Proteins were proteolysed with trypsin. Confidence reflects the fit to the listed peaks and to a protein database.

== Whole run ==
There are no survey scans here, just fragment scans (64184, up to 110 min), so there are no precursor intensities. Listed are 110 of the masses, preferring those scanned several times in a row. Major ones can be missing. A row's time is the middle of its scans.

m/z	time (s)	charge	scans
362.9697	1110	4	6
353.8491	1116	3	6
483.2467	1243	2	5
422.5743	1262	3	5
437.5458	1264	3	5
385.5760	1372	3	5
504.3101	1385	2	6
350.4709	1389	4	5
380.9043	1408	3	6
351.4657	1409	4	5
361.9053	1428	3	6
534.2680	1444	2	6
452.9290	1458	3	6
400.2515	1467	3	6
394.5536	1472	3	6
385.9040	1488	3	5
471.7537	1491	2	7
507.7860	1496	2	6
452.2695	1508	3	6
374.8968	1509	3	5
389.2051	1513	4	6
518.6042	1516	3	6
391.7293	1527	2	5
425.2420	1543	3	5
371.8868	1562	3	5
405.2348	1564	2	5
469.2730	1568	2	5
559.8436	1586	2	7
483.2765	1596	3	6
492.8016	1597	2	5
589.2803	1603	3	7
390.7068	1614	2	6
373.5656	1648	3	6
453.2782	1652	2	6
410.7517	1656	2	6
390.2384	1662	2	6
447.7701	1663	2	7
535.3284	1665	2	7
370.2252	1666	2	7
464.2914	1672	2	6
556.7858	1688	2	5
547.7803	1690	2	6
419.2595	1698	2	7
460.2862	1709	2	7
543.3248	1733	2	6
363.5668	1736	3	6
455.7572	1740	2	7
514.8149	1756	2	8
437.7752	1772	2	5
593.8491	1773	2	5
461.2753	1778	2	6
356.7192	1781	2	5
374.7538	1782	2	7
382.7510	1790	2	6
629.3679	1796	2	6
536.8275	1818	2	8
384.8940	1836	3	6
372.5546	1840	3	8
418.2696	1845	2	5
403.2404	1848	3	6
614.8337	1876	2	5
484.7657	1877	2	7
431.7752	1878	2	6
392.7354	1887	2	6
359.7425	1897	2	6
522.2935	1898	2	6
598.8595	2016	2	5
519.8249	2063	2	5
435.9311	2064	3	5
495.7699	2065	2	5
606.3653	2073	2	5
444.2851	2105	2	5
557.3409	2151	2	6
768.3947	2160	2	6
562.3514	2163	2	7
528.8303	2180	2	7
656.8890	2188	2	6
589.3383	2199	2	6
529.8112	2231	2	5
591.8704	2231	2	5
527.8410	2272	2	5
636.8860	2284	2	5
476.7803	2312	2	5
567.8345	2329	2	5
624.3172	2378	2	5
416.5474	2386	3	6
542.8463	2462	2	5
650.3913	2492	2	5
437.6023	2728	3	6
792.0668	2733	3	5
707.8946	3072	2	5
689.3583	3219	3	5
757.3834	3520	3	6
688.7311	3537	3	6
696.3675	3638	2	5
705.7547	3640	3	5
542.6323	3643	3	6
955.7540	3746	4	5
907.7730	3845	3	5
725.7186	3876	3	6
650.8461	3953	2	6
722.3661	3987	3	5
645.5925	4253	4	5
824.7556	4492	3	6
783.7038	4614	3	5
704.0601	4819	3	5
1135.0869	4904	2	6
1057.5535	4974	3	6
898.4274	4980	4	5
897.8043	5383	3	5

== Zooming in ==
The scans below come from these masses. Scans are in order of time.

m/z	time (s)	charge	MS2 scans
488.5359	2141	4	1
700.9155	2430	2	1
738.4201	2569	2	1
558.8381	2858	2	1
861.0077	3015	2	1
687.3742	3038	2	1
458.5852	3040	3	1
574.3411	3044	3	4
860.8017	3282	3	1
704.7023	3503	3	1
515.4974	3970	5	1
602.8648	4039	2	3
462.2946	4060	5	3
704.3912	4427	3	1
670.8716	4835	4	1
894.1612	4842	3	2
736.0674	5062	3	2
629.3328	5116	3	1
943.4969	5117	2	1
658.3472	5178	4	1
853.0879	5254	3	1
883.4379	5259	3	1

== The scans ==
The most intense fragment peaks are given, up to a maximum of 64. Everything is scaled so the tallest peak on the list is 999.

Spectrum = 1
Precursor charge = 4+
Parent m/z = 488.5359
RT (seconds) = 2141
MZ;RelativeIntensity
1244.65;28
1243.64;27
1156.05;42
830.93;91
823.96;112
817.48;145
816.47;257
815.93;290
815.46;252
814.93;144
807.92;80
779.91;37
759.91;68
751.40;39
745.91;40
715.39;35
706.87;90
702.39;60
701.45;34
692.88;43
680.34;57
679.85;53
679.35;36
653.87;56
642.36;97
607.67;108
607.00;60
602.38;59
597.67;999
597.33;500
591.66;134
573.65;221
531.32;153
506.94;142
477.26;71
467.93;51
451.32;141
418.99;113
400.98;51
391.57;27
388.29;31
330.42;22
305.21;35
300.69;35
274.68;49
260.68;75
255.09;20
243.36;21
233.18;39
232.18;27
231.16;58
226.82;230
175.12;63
Candidate: [+304.2071]-RSPLQEREEAK[+304.2071] 99%
Peak identities: 231.16 is b1²⁺ | 274.68 is b2²⁺ | 305.21 is whole tag | 451.32 is y1 | 477.26 is b9³⁺ | 531.32 is b2-NH3 | 597.33 is y7²⁺ | 642.36 is b8-NH3²⁺ | 653.87 is y8²⁺ | 702.39 is y9²⁺ | 706.87 is b9-NH3²⁺ | 715.39 is b9²⁺ | 745.91 is y10²⁺

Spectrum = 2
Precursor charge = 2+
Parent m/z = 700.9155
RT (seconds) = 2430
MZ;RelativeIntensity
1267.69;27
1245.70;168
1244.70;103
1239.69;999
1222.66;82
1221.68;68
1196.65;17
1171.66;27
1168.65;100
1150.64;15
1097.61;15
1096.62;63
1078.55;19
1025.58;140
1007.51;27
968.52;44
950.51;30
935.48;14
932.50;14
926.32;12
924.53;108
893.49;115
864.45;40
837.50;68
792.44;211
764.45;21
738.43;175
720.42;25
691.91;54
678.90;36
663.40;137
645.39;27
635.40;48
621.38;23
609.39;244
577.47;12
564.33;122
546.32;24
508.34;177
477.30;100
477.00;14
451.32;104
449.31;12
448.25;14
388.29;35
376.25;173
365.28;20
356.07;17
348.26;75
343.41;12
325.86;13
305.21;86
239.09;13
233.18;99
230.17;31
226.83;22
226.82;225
Candidate: [+304.2071]-ATSVQ[+0.9840]TGK[+304.2071] 99%
Peak identities: 305.21 is whole tag | 348.26 is a1 | 376.25 is b1 | 449.31 is a2 | 451.32 is y1 | 477.30 is b2 | 508.34 is y2 | 546.32 is b3-H2O | 564.33 is b3 | 609.39 is y3 | 635.40 is a4 | 645.39 is b4-H2O | 663.40 is b4 | 691.91 is p-H2O²⁺ | 720.42 is y4-H2O | 738.43 is y4 | 764.45 is a5 | 792.44 is b5 | 837.50 is y5 | 893.49 is b6 | 924.53 is y6 | 932.50 is b7-H2O | 950.51 is b7 | 1025.58 is y7

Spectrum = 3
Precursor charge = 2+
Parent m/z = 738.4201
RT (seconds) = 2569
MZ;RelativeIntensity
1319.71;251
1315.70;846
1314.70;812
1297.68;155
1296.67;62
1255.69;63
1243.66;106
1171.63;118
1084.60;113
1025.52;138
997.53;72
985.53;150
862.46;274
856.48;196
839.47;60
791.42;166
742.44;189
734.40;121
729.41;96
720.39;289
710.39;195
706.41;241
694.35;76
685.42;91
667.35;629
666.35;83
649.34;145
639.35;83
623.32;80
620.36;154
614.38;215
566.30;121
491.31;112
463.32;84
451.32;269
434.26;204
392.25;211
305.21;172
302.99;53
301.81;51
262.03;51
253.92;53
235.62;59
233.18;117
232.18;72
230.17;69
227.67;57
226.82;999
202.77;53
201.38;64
Candidate: [+304.2071]-SVENGAYK[+304.2071] 99%
Peak identities: 305.21 is whole tag | 392.25 is b1 | 451.32 is y1 | 463.32 is a2 | 491.31 is b2 | 614.38 is y2 | 620.36 is b3 | 685.42 is y3 | 706.41 is a4 | 729.41 is p-H2O²⁺ | 734.40 is b4 | 742.44 is y4 | 791.42 is b5 | 856.48 is y5 | 862.46 is b6 | 985.53 is y6 | 997.53 is a7 | 1025.52 is b7 | 1084.60 is y7

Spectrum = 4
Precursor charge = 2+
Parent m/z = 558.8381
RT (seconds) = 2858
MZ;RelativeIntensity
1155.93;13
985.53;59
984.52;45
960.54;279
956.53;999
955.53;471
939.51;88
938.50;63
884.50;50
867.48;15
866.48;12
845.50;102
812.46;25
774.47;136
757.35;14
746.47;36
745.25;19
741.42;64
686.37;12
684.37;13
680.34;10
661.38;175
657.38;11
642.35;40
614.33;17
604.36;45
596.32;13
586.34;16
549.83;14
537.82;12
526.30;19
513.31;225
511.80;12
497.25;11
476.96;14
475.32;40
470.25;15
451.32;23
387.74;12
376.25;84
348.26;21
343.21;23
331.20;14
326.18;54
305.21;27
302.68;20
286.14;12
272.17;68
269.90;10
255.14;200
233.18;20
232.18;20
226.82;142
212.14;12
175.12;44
Candidate: [+304.2071]-AVEGLAPR 99%
Peak identities: 175.12 is y1 | 255.14 is y2-NH3 | 272.17 is y2 | 286.14 is VEG internal | 305.21 is whole tag | 326.18 is y3-NH3 | 343.21 is y3 | 348.26 is a1 | 376.25 is b1 | 475.32 is b2 | 513.31 is y5 | 549.83 is p-H2O²⁺ | 604.36 is b3 | 642.35 is y6 | 661.38 is b4 | 741.42 is y7 | 746.47 is a5 | 774.47 is b5 | 845.50 is b6

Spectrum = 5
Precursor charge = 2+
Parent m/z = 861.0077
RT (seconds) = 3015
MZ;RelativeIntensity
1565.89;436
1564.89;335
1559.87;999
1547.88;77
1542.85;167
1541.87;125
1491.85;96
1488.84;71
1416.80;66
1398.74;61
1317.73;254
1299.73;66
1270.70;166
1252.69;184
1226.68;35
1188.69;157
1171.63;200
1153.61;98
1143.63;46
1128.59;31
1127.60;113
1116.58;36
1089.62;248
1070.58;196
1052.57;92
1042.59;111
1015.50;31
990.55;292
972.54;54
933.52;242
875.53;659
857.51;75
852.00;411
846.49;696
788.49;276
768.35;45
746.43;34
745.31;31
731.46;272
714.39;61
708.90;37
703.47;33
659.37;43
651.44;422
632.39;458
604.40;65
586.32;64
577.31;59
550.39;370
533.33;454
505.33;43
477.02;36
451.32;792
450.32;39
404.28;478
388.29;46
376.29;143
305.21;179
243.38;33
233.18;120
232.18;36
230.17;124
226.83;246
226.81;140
Candidate: [+304.2071]-VEVVDSHTVK[+304.2071] 99%
Peak identities: 305.21 is whole tag | 376.29 is a1 | 404.28 is b1 | 451.32 is y1 | 505.33 is a2 | 533.33 is b2 | 550.39 is y2 | 577.31 is b8-H2O²⁺ | 586.32 is b8²⁺ | 604.40 is a3 | 632.39 is b3 | 651.44 is y3 | 659.37 is y9²⁺ | 703.47 is a4 | 731.46 is b4 | 788.49 is y4 | 846.49 is b5 | 852.00 is p-H2O²⁺ | 857.51 is y5-H2O | 875.53 is y5 | 933.52 is b6 | 972.54 is y6-H2O | 990.55 is y6 | 1042.59 is a7 | 1052.57 is b7-H2O | 1070.58 is b7 | 1089.62 is y7 | 1143.63 is a8 | 1153.61 is b8-H2O | 1171.63 is b8 | 1188.69 is y8 | 1252.69 is b9-H2O | 1270.70 is b9 | 1299.73 is y9-H2O | 1317.73 is y9

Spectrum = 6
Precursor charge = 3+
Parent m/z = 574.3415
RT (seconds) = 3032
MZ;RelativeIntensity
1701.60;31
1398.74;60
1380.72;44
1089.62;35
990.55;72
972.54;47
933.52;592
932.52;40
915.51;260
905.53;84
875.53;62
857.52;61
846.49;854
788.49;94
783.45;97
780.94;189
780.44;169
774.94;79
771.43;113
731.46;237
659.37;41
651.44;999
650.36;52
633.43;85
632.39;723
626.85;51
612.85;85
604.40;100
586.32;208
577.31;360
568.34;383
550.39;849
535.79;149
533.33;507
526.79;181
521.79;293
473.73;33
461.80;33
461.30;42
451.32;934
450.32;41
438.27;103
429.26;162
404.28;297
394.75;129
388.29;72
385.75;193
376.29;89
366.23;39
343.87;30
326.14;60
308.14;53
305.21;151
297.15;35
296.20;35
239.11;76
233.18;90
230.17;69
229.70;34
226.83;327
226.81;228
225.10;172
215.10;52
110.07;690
Same neutral mass as scan 5, at another charge and at about the same time. Recurring here: scan 5's y1, y2, y3, y4, y5, y6, y7 and y9²⁺.
Candidate: [+304.2071]-VEVVDSHTVK[+304.2071] 99%
Peak identities: 110.07 is H immonium | 215.10 is VD internal | 225.10 is SH internal | 239.11 is HT internal | 305.21 is whole tag | 308.14 is SHT-H2O internal | 326.14 is SHT internal | 376.29 is a1 | 385.75 is y4-H2O²⁺ | 394.75 is y4²⁺ | 404.28 is b1 | 429.26 is y5-H2O²⁺ | 438.27 is y5²⁺ | 451.32 is y1 | 526.79 is b7-H2O²⁺ | 533.33 is b2 | 535.79 is b7²⁺ | 550.39 is y2 | 568.34 is p-H2O³⁺ | 577.31 is b8-H2O²⁺ | 586.32 is b8²⁺ | 604.40 is a3 | 626.85 is b9-H2O²⁺ | 632.39 is b3 | 633.43 is y3-H2O | 650.36 is y9-H2O²⁺ | 651.44 is y3 | 659.37 is y9²⁺ | 731.46 is b4 | 788.49 is y4 | 846.49 is b5 | 857.52 is y5-H2O | 875.53 is y5 | 915.51 is b6-H2O | 933.52 is b6 | 972.54 is y6-H2O | 990.55 is y6 | 1089.62 is y7

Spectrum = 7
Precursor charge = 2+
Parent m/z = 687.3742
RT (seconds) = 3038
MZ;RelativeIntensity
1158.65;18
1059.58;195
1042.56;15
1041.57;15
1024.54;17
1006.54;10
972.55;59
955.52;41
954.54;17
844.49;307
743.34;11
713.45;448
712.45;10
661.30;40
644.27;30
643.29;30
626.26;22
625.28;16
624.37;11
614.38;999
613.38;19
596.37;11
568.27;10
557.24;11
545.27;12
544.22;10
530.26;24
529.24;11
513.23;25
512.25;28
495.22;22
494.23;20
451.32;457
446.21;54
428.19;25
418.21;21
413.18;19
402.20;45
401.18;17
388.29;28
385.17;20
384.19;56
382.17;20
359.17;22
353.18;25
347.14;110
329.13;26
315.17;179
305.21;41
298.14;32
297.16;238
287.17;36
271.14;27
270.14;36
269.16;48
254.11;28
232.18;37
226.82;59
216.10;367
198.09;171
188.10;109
Candidate: NTVSQMVYK[+304.2071] 99%
Peak identities: 188.10 is a2 | 198.09 is b2-H2O | 216.10 is b2 | 287.17 is a3 | 297.16 is b3-H2O | 298.14 is b3-NH3 | 305.21 is whole tag | 315.17 is b3 | 329.13 is SQM-H2O internal | 347.14 is SQM internal | 359.17 is QMV internal | 384.19 is b4-H2O | 385.17 is b4-NH3 | 402.20 is b4 | 446.21 is VSQM internal | 451.32 is y1 | 512.25 is b5-H2O | 513.23 is b5-NH3 | 530.26 is b5 | 596.37 is y2-H2O | 614.38 is y2 | 643.29 is b6-H2O | 644.27 is b6-NH3 | 661.30 is b6 | 713.45 is y3 | 743.34 is b7-NH3 | 844.49 is y4 | 955.52 is y5-NH3 | 972.55 is y5 | 1041.57 is y6-H2O | 1042.56 is y6-NH3 | 1059.58 is y6 | 1158.65 is y7

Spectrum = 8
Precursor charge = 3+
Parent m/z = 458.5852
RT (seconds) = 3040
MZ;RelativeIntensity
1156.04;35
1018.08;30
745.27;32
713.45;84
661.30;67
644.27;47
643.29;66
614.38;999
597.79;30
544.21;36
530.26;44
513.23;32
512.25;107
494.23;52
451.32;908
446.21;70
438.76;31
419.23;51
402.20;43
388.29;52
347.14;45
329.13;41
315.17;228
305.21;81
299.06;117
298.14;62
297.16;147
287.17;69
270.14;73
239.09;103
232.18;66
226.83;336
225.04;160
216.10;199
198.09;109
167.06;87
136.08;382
Same neutral mass as scan 7, in a different charge state and at about the same time. The peaks in common include that scan's b2, b3, b4, b5, b6, y1, y2 and y3.
Candidate: NTVSQMVYK[+304.2071] 99%
Peak identities: 136.08 is Y immonium | 198.09 is b2-H2O | 216.10 is b2 | 287.17 is a3 | 297.16 is b3-H2O | 298.14 is b3-NH3 | 305.21 is whole tag | 315.17 is b3 | 329.13 is SQM-H2O internal | 347.14 is SQM internal | 402.20 is b4 | 446.21 is VSQM internal | 451.32 is y1 | 512.25 is b5-H2O | 513.23 is b5-NH3 | 530.26 is b5 | 614.38 is y2 | 643.29 is b6-H2O | 644.27 is b6-NH3 | 661.30 is b6 | 713.45 is y3

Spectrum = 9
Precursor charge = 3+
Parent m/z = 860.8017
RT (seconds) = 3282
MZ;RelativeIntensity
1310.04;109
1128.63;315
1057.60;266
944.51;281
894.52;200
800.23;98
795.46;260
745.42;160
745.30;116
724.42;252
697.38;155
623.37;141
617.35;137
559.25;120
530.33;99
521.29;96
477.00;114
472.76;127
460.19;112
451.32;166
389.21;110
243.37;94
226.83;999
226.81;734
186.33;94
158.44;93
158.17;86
Candidate: [+304.2071]-GPASQQAIAPTNM[+15.9949]VVATGDK[+304.2071] 99%
Peak identities: 451.32 is y1 | 460.19 is PTNM[+15.9949] internal | 530.33 is b3 | 559.25 is PTNM[+15.9949]V internal | 617.35 is b4 | 623.37 is y3 | 724.42 is y4 | 745.42 is b5 | 795.46 is y5 | 894.52 is y6 | 944.51 is b7 | 1057.60 is b8 | 1128.63 is b9

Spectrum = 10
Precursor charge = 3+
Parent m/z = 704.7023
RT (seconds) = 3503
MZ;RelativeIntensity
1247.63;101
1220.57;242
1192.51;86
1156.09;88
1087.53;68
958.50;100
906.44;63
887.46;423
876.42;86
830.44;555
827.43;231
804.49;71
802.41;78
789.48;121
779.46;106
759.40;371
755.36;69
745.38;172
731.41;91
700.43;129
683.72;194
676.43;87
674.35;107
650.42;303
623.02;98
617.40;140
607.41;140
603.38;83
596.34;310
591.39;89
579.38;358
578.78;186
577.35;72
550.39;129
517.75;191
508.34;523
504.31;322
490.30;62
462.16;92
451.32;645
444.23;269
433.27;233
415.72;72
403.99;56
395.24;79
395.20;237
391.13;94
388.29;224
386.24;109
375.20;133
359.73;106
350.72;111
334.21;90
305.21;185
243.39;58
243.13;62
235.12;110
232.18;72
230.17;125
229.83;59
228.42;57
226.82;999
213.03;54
Candidate: [+304.2071]-QYYAGM[+15.9949]ADLEAAGK[+304.2071] 99%
Peak identities: 305.21 is whole tag | 391.13 is GM[+15.9949]AD internal | 433.27 is b1 | 451.32 is y1 | 508.34 is y2 | 579.38 is y3 | 596.34 is b2 | 650.42 is y4 | 731.41 is a3 | 759.40 is b3 | 779.46 is y5 | 830.44 is b4 | 887.46 is b5 | 1087.53 is b7-H2O | 1220.57 is b8

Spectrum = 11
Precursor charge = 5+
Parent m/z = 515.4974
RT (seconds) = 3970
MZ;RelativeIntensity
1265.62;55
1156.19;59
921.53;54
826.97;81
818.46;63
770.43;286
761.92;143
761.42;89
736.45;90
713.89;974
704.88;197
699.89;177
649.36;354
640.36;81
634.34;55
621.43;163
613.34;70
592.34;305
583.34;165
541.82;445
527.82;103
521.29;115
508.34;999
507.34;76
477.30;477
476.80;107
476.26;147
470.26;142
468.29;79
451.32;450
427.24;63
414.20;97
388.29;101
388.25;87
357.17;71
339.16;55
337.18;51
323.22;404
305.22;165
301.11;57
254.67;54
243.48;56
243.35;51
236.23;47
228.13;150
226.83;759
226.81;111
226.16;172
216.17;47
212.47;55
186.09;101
Candidate: [+304.2071]-TDK[+304.2071]ETNEILNADLGK[+304.2071] 99%
Peak identities: 186.09 is NA internal | 226.16 is y1²⁺ | 228.13 is LN internal | 254.67 is y2²⁺ | 301.11 is NAD internal | 305.22 is whole tag | 414.20 is LNAD internal | 451.32 is y1 | 468.29 is b3-H2O²⁺ | 470.26 is NEIL internal | 477.30 is b3²⁺ | 508.34 is y2 | 521.29 is b2 | 541.82 is b4²⁺ | 583.34 is b5-H2O²⁺ | 592.34 is b5²⁺ | 621.43 is y3 | 640.36 is b6-H2O²⁺ | 649.36 is b6²⁺ | 704.88 is b7-H2O²⁺ | 713.89 is b7²⁺ | 736.45 is y4 | 761.42 is b8-H2O²⁺ | 761.92 is b8-NH3²⁺ | 770.43 is b8²⁺ | 818.46 is b9-NH3²⁺ | 826.97 is b9²⁺ | 921.53 is y6

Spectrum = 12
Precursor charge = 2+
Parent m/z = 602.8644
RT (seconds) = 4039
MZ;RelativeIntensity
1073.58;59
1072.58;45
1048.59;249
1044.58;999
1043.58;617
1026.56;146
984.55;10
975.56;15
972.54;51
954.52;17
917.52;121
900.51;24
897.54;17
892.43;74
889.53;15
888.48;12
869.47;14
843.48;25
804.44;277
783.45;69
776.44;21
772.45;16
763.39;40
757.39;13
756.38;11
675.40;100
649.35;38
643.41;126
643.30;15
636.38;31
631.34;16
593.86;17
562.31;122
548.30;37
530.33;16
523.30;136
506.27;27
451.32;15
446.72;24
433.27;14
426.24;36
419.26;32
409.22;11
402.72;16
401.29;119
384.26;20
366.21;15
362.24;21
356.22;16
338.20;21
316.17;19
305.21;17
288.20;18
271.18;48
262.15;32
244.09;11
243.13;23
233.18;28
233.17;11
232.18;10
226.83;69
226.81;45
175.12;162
Candidate: [+304.2071]-GAELELLR 99%
Peak identities: 175.12 is y1 | 271.18 is y2-NH3 | 288.20 is y2 | 305.21 is whole tag | 338.20 is LEL-H2O internal | 356.22 is LEL internal | 362.24 is b1 | 384.26 is y3-NH3 | 401.29 is y3 | 433.27 is b2 | 530.33 is y4 | 562.31 is b3 | 593.86 is p-H2O²⁺ | 643.41 is y5 | 675.40 is b4 | 772.45 is y6 | 776.44 is a5 | 804.44 is b5 | 843.48 is y7 | 889.53 is a6 | 917.52 is b6

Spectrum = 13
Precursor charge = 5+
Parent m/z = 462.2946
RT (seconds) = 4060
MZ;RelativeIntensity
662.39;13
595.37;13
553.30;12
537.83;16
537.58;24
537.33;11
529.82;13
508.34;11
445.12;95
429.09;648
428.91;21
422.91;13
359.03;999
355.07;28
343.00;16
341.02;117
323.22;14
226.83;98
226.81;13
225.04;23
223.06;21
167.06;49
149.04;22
Candidate: unknown

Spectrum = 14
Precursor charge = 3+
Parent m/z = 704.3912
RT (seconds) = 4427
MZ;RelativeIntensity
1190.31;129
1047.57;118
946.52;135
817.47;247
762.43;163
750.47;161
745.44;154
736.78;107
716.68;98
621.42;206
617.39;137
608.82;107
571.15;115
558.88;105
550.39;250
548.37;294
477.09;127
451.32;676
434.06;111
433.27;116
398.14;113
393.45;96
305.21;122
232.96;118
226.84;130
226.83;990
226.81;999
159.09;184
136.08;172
Candidate: [+304.2071]-LQAEAETWQEAVK[+304.2071] 98%
Peak identities: 159.09 is W immonium | 305.21 is whole tag | 451.32 is y1 | 550.39 is y2 | 617.39 is b3 | 621.42 is y3 | 750.47 is y4 | 817.47 is b5 | 946.52 is b6 | 1047.57 is b7

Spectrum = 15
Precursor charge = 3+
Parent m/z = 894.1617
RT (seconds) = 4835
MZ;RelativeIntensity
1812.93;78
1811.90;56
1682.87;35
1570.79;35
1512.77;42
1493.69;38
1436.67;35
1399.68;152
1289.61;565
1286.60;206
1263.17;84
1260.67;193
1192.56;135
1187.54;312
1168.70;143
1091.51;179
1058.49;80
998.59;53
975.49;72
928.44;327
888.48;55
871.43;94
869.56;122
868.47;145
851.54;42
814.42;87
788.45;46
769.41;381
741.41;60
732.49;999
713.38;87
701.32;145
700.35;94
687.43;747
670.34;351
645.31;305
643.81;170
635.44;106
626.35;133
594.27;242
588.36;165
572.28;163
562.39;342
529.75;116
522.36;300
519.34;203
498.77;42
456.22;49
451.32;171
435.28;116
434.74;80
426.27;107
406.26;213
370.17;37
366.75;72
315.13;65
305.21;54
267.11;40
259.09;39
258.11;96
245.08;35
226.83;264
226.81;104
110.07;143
Candidate: [+304.2071]-TGYSTDEEVLLGLEHPIAK[+304.2071] 99%
Peak identities: 110.07 is H immonium | 305.21 is whole tag | 366.75 is y4²⁺ | 406.26 is b1 | 435.28 is y5²⁺ | 451.32 is y1 | 522.36 is y2 | 626.35 is b3 | 635.44 is y3 | 713.38 is b4 | 732.49 is y4 | 814.42 is b5 | 869.56 is y5 | 888.48 is p-NH3³⁺ | 998.59 is y6 | 1058.49 is b7 | 1168.70 is y8 | 1187.54 is b8 | 1286.60 is b9 | 1399.68 is b10 | 1512.77 is b11 | 1682.87 is b13

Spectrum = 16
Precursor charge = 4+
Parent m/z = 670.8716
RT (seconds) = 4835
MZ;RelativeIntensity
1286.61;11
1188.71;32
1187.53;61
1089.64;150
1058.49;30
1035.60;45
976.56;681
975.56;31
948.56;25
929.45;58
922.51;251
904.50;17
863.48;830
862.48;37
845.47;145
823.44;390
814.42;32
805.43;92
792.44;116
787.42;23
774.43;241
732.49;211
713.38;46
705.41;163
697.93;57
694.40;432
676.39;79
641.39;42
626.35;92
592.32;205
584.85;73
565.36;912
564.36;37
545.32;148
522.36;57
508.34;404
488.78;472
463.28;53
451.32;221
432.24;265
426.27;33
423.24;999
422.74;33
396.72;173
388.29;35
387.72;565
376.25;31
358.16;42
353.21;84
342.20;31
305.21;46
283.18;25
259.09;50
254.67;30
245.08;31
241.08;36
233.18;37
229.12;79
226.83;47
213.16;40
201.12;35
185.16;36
Same neutral mass as scan 15, at another charge and at about the same time. Recurring here: that scan's b4, b5, b7, b8, b9, y1, y2 and y4.
Candidate: [+304.2071]-TGYSTDEEVLLGLEHPIAK[+304.2071] 90%
Peak identities: 305.21 is whole tag | 451.32 is y1 | 463.28 is b2 | 522.36 is y2 | 584.85 is y8²⁺ | 626.35 is b3 | 641.39 is y9²⁺ | 697.93 is y10²⁺ | 713.38 is b4 | 732.49 is y4 | 814.42 is b5 | 929.45 is b6 | 1058.49 is b7 | 1187.53 is b8 | 1286.61 is b9
Probably mixed in: [+304.2071]-ASEISALIVEEGGK[+304.2071] (3+, m/z 671.06): 508.34 is y2 | 565.36 is y3 | 592.32 is b3 | 694.40 is y4 | 705.41 is b4 | 792.44 is b5 | 823.44 is y5 | 863.48 is b6 | 922.51 is y6 | 976.56 is b7 | 1035.60 is y7 | 1089.64 is b8 | 1188.71 is b9

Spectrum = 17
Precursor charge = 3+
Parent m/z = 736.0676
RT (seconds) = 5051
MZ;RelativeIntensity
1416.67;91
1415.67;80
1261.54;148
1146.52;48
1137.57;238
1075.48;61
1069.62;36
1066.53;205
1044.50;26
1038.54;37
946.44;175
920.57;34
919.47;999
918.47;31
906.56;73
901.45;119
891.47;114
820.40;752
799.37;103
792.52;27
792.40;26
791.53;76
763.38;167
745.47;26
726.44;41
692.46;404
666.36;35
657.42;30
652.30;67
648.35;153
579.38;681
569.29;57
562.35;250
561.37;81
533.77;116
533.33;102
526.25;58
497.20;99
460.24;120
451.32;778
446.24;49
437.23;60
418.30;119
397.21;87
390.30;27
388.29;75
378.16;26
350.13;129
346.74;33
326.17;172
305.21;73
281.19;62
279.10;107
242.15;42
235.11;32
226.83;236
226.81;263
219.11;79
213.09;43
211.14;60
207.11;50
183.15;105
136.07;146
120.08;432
Candidate: [+304.2071]-IDDN[+0.9840]GVFAYDVLQK[+304.2071] 99%
Peak identities: 120.08 is F immonium | 136.07 is Y immonium | 207.11 is AY-CO internal | 219.11 is FA internal | 235.11 is AY internal | 242.15 is LQ internal | 279.10 is YD internal | 305.21 is whole tag | 346.74 is y3²⁺ | 350.13 is AYD internal | 378.16 is YDV internal | 390.30 is a1 | 418.30 is b1 | 451.32 is y1 | 497.20 is FAYD internal | 533.33 is b2 | 561.37 is y2-H2O | 562.35 is y2-NH3 | 579.38 is y2 | 648.35 is b3 | 692.46 is y3 | 763.38 is b4 | 791.53 is y4 | 792.40 is a5 | 820.40 is b5 | 891.47 is a6 | 901.45 is b6-H2O | 906.56 is y5 | 919.47 is b6 | 1038.54 is a7 | 1066.53 is b7 | 1069.62 is y6 | 1137.57 is b8 | 1415.67 is b10 | 1416.67 is b10 M+1

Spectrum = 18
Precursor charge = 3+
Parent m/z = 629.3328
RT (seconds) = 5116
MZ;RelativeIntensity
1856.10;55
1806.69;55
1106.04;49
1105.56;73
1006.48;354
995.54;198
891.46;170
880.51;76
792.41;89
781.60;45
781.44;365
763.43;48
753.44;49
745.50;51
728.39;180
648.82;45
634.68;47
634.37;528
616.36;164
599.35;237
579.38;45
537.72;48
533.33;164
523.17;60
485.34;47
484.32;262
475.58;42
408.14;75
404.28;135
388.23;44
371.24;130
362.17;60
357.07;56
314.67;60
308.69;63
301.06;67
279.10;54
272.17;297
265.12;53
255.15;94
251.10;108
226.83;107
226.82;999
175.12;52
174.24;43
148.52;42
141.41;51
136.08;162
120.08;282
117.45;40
Candidate: [+304.2071]-VETFVDYEDLVPR 99%
Peak identities: 120.08 is F immonium | 136.08 is Y immonium | 175.12 is y1 | 251.10 is DY-CO internal | 255.15 is y2-NH3 | 272.17 is y2 | 279.10 is DY internal | 362.17 is FVD internal | 371.24 is y3 | 404.28 is b1 | 408.14 is DYE internal | 484.32 is y4 | 523.17 is DYED internal | 533.33 is b2 | 599.35 is y5 | 616.36 is b3-H2O | 634.37 is b3 | 728.39 is y6 | 753.44 is a4 | 763.43 is b4-H2O | 781.44 is b4 | 880.51 is b5 | 891.46 is y7 | 995.54 is b6 | 1006.48 is y8 | 1105.56 is y9

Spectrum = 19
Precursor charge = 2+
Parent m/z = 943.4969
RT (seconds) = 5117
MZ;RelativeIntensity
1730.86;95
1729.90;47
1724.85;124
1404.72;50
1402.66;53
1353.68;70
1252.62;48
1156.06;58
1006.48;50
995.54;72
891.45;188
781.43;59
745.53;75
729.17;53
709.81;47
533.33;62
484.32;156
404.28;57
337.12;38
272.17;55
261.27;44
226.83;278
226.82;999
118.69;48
Same neutral mass as scan 18, in a different charge state and at about the same time. Shared peaks include scan 18's b1, b2, b4, b6, y2, y4, y7 and y8.
Candidate: [+304.2071]-VETFVDYEDLVPR 99%
Peak identities: 272.17 is y2 | 404.28 is b1 | 484.32 is y4 | 533.33 is b2 | 781.43 is b4 | 891.45 is y7 | 995.54 is b6 | 1006.48 is y8 | 1252.62 is y10 | 1402.66 is b9

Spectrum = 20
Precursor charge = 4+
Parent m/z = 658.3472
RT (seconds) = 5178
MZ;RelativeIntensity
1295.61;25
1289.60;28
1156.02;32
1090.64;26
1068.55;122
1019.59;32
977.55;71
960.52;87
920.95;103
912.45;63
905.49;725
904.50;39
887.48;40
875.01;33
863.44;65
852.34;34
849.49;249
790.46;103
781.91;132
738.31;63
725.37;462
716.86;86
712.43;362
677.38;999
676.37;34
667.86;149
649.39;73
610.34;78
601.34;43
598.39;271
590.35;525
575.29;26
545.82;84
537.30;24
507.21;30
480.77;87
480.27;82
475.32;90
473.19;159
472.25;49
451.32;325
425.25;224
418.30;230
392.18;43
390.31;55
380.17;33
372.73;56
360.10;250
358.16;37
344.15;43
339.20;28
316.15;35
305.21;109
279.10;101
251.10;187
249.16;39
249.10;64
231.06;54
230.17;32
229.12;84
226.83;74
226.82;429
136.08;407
Candidate: [+304.2071]-IGDSIDYLDDEIQHNFK[+304.2071] 99%
Peak identities: 136.08 is Y immonium | 229.12 is ID internal | 231.06 is DD internal | 251.10 is DY-CO internal | 279.10 is DY internal | 305.21 is whole tag | 316.15 is DSI internal | 344.15 is LDD internal | 358.16 is DEI internal | 360.10 is DDE internal | 380.17 is QHN internal | 390.31 is a1 | 392.18 is IDY internal | 418.30 is b1 | 425.25 is y4²⁺ | 451.32 is y1 | 473.19 is LDDE internal | 475.32 is b2 | 480.77 is y5-NH3²⁺ | 507.21 is DYLD internal | 537.30 is y6-NH3²⁺ | 545.82 is y6²⁺ | 590.35 is b3 | 598.39 is y2 | 601.34 is y7-H2O²⁺ | 610.34 is y7²⁺ | 649.39 is a4 | 667.86 is y8²⁺ | 677.38 is b4 | 712.43 is y3 | 716.86 is y9-NH3²⁺ | 725.37 is y9²⁺ | 781.91 is y10²⁺ | 790.46 is b5 | 849.49 is y4 | 863.44 is y11²⁺ | 887.48 is b6-H2O | 905.49 is b6 | 912.45 is y12-NH3²⁺ | 920.95 is y12²⁺ | 960.52 is y5-NH3 | 977.55 is y5 | 1068.55 is b7 | 1090.64 is y6

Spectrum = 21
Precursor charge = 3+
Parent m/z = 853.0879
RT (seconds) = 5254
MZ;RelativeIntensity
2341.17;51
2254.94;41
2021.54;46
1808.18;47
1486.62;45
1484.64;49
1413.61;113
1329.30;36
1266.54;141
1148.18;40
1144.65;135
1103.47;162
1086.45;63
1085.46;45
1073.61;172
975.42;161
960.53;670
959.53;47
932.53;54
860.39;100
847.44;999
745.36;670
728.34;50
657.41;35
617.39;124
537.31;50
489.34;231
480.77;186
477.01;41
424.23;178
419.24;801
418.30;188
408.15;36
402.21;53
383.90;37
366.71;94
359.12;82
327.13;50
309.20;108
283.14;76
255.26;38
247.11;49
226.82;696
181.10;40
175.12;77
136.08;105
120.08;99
Candidate: [+304.2071]-LAQDDLLAFYQDDPNDPFR 99%
Peak identities: 120.08 is F immonium | 136.08 is Y immonium | 175.12 is y1 | 327.13 is DPN internal | 359.12 is QDD internal | 402.21 is y3-NH3 | 418.30 is b1 | 419.24 is y3 | 489.34 is b2 | 617.39 is b3 | 728.34 is y6-NH3 | 745.36 is y6 | 847.44 is b5 | 860.39 is y7 | 932.53 is a6 | 960.53 is b6 | 975.42 is y8 | 1073.61 is b7 | 1085.46 is y9-H2O | 1086.45 is y9-NH3 | 1103.47 is y9 | 1144.65 is b8 | 1266.54 is y10 | 1413.61 is y11 | 1484.64 is y12

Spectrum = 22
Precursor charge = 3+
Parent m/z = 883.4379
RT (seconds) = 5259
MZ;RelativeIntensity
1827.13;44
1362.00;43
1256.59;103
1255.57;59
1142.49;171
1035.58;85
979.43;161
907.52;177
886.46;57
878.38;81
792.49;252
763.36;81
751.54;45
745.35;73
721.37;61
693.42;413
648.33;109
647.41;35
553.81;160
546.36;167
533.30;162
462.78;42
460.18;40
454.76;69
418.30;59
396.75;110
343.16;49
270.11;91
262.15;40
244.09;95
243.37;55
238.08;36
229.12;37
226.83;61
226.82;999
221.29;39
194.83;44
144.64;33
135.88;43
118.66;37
Candidate: [+304.2071]-IGAFVDQAESALYTDDDSAISR 99%
Peak identities: 244.09 is DQ internal | 262.15 is y2 | 343.16 is VDQ internal | 418.30 is b1 | 533.30 is y5 | 546.36 is b3 | 648.33 is y6 | 693.42 is b4 | 745.35 is y7-H2O | 763.36 is y7 | 792.49 is b5 | 878.38 is y8 | 907.52 is b6 | 979.43 is y9 | 1035.58 is b7 | 1142.49 is y10 | 1255.57 is y11

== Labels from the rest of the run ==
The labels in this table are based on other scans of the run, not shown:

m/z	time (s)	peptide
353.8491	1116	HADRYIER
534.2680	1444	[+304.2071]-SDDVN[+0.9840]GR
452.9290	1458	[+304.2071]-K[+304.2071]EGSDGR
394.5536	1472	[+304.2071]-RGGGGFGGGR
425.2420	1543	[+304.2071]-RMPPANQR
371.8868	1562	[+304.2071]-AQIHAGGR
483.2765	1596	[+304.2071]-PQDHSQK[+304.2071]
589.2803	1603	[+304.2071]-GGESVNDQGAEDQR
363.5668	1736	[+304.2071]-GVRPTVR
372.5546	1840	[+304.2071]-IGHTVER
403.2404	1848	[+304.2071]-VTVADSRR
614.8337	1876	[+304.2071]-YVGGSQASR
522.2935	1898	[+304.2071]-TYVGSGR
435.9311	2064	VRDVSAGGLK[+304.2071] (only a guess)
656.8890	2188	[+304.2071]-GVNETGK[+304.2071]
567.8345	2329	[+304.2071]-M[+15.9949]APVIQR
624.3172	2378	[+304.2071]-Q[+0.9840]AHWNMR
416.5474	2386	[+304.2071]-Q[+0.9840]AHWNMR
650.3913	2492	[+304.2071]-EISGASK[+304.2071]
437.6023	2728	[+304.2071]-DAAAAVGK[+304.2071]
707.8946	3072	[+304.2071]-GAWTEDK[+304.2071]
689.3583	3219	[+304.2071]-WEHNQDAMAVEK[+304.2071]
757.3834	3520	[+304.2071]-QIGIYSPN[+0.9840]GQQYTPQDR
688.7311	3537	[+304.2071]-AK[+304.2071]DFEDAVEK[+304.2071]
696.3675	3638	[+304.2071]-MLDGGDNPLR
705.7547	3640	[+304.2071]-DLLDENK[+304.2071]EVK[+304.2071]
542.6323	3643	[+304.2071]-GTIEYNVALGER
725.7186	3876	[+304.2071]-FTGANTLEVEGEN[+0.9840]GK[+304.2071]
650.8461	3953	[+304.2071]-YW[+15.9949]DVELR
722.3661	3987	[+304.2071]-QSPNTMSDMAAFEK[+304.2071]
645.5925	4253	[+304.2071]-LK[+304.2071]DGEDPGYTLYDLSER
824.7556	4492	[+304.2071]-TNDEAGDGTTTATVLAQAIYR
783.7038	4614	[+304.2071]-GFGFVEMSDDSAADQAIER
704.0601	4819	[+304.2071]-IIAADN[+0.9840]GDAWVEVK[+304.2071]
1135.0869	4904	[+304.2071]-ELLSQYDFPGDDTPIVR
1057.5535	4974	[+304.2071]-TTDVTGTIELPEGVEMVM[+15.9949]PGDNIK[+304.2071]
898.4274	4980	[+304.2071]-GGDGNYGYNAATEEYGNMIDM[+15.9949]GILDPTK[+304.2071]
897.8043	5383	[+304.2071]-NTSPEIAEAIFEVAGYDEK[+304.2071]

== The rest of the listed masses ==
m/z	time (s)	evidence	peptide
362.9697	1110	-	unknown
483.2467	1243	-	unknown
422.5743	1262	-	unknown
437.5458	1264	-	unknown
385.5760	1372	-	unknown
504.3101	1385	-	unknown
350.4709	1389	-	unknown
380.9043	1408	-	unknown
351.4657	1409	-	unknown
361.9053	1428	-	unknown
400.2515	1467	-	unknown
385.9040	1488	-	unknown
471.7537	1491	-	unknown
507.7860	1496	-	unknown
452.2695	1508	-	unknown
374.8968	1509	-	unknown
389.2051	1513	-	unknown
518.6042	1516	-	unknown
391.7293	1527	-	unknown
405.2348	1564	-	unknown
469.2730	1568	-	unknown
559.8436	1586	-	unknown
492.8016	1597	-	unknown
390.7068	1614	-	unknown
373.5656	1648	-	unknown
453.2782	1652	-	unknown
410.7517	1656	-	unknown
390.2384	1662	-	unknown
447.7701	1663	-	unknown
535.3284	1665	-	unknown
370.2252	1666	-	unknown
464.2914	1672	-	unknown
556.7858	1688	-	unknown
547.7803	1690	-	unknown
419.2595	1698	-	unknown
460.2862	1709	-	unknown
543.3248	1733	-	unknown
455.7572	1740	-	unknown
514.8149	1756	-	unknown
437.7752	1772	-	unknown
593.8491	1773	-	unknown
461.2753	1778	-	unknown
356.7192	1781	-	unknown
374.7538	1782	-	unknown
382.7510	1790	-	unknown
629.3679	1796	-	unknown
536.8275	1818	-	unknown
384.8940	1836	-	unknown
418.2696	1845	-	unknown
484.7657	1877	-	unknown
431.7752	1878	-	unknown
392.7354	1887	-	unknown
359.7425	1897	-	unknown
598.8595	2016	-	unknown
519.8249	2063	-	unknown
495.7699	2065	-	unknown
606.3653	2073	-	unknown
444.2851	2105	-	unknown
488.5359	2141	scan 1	[+304.2071]-RSPLQEREEAK[+304.2071]
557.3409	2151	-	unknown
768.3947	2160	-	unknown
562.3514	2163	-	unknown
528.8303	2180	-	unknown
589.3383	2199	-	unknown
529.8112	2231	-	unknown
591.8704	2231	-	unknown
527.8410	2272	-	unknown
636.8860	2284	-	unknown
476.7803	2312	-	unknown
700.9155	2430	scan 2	[+304.2071]-ATSVQ[+0.9840]TGK[+304.2071]
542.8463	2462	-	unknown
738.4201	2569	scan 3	[+304.2071]-SVENGAYK[+304.2071]
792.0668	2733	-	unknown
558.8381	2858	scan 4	[+304.2071]-AVEGLAPR
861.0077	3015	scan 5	[+304.2071]-VEVVDSHTVK[+304.2071]
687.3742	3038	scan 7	NTVSQMVYK[+304.2071]
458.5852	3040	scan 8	NTVSQMVYK[+304.2071]
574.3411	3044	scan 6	[+304.2071]-VEVVDSHTVK[+304.2071]
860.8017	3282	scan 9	[+304.2071]-GPASQQAIAPTNM[+15.9949]VVATGDK[+304.2071]
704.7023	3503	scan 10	[+304.2071]-QYYAGM[+15.9949]ADLEAAGK[+304.2071]
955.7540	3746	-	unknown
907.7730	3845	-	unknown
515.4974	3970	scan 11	[+304.2071]-TDK[+304.2071]ETNEILNADLGK[+304.2071]
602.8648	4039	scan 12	[+304.2071]-GAELELLR
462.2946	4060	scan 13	unknown
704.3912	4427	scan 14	[+304.2071]-LQAEAETWQEAVK[+304.2071]
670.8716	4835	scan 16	[+304.2071]-TGYSTDEEVLLGLEHPIAK[+304.2071]
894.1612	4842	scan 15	[+304.2071]-TGYSTDEEVLLGLEHPIAK[+304.2071]
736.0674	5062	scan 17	[+304.2071]-IDDN[+0.9840]GVFAYDVLQK[+304.2071]
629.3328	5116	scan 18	[+304.2071]-VETFVDYEDLVPR
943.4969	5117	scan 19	[+304.2071]-VETFVDYEDLVPR
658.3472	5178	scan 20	[+304.2071]-IGDSIDYLDDEIQHNFK[+304.2071]
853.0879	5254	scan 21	[+304.2071]-LAQDDLLAFYQDDPNDPFR
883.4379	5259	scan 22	[+304.2071]-IGAFVDQAESALYTDDDSAISR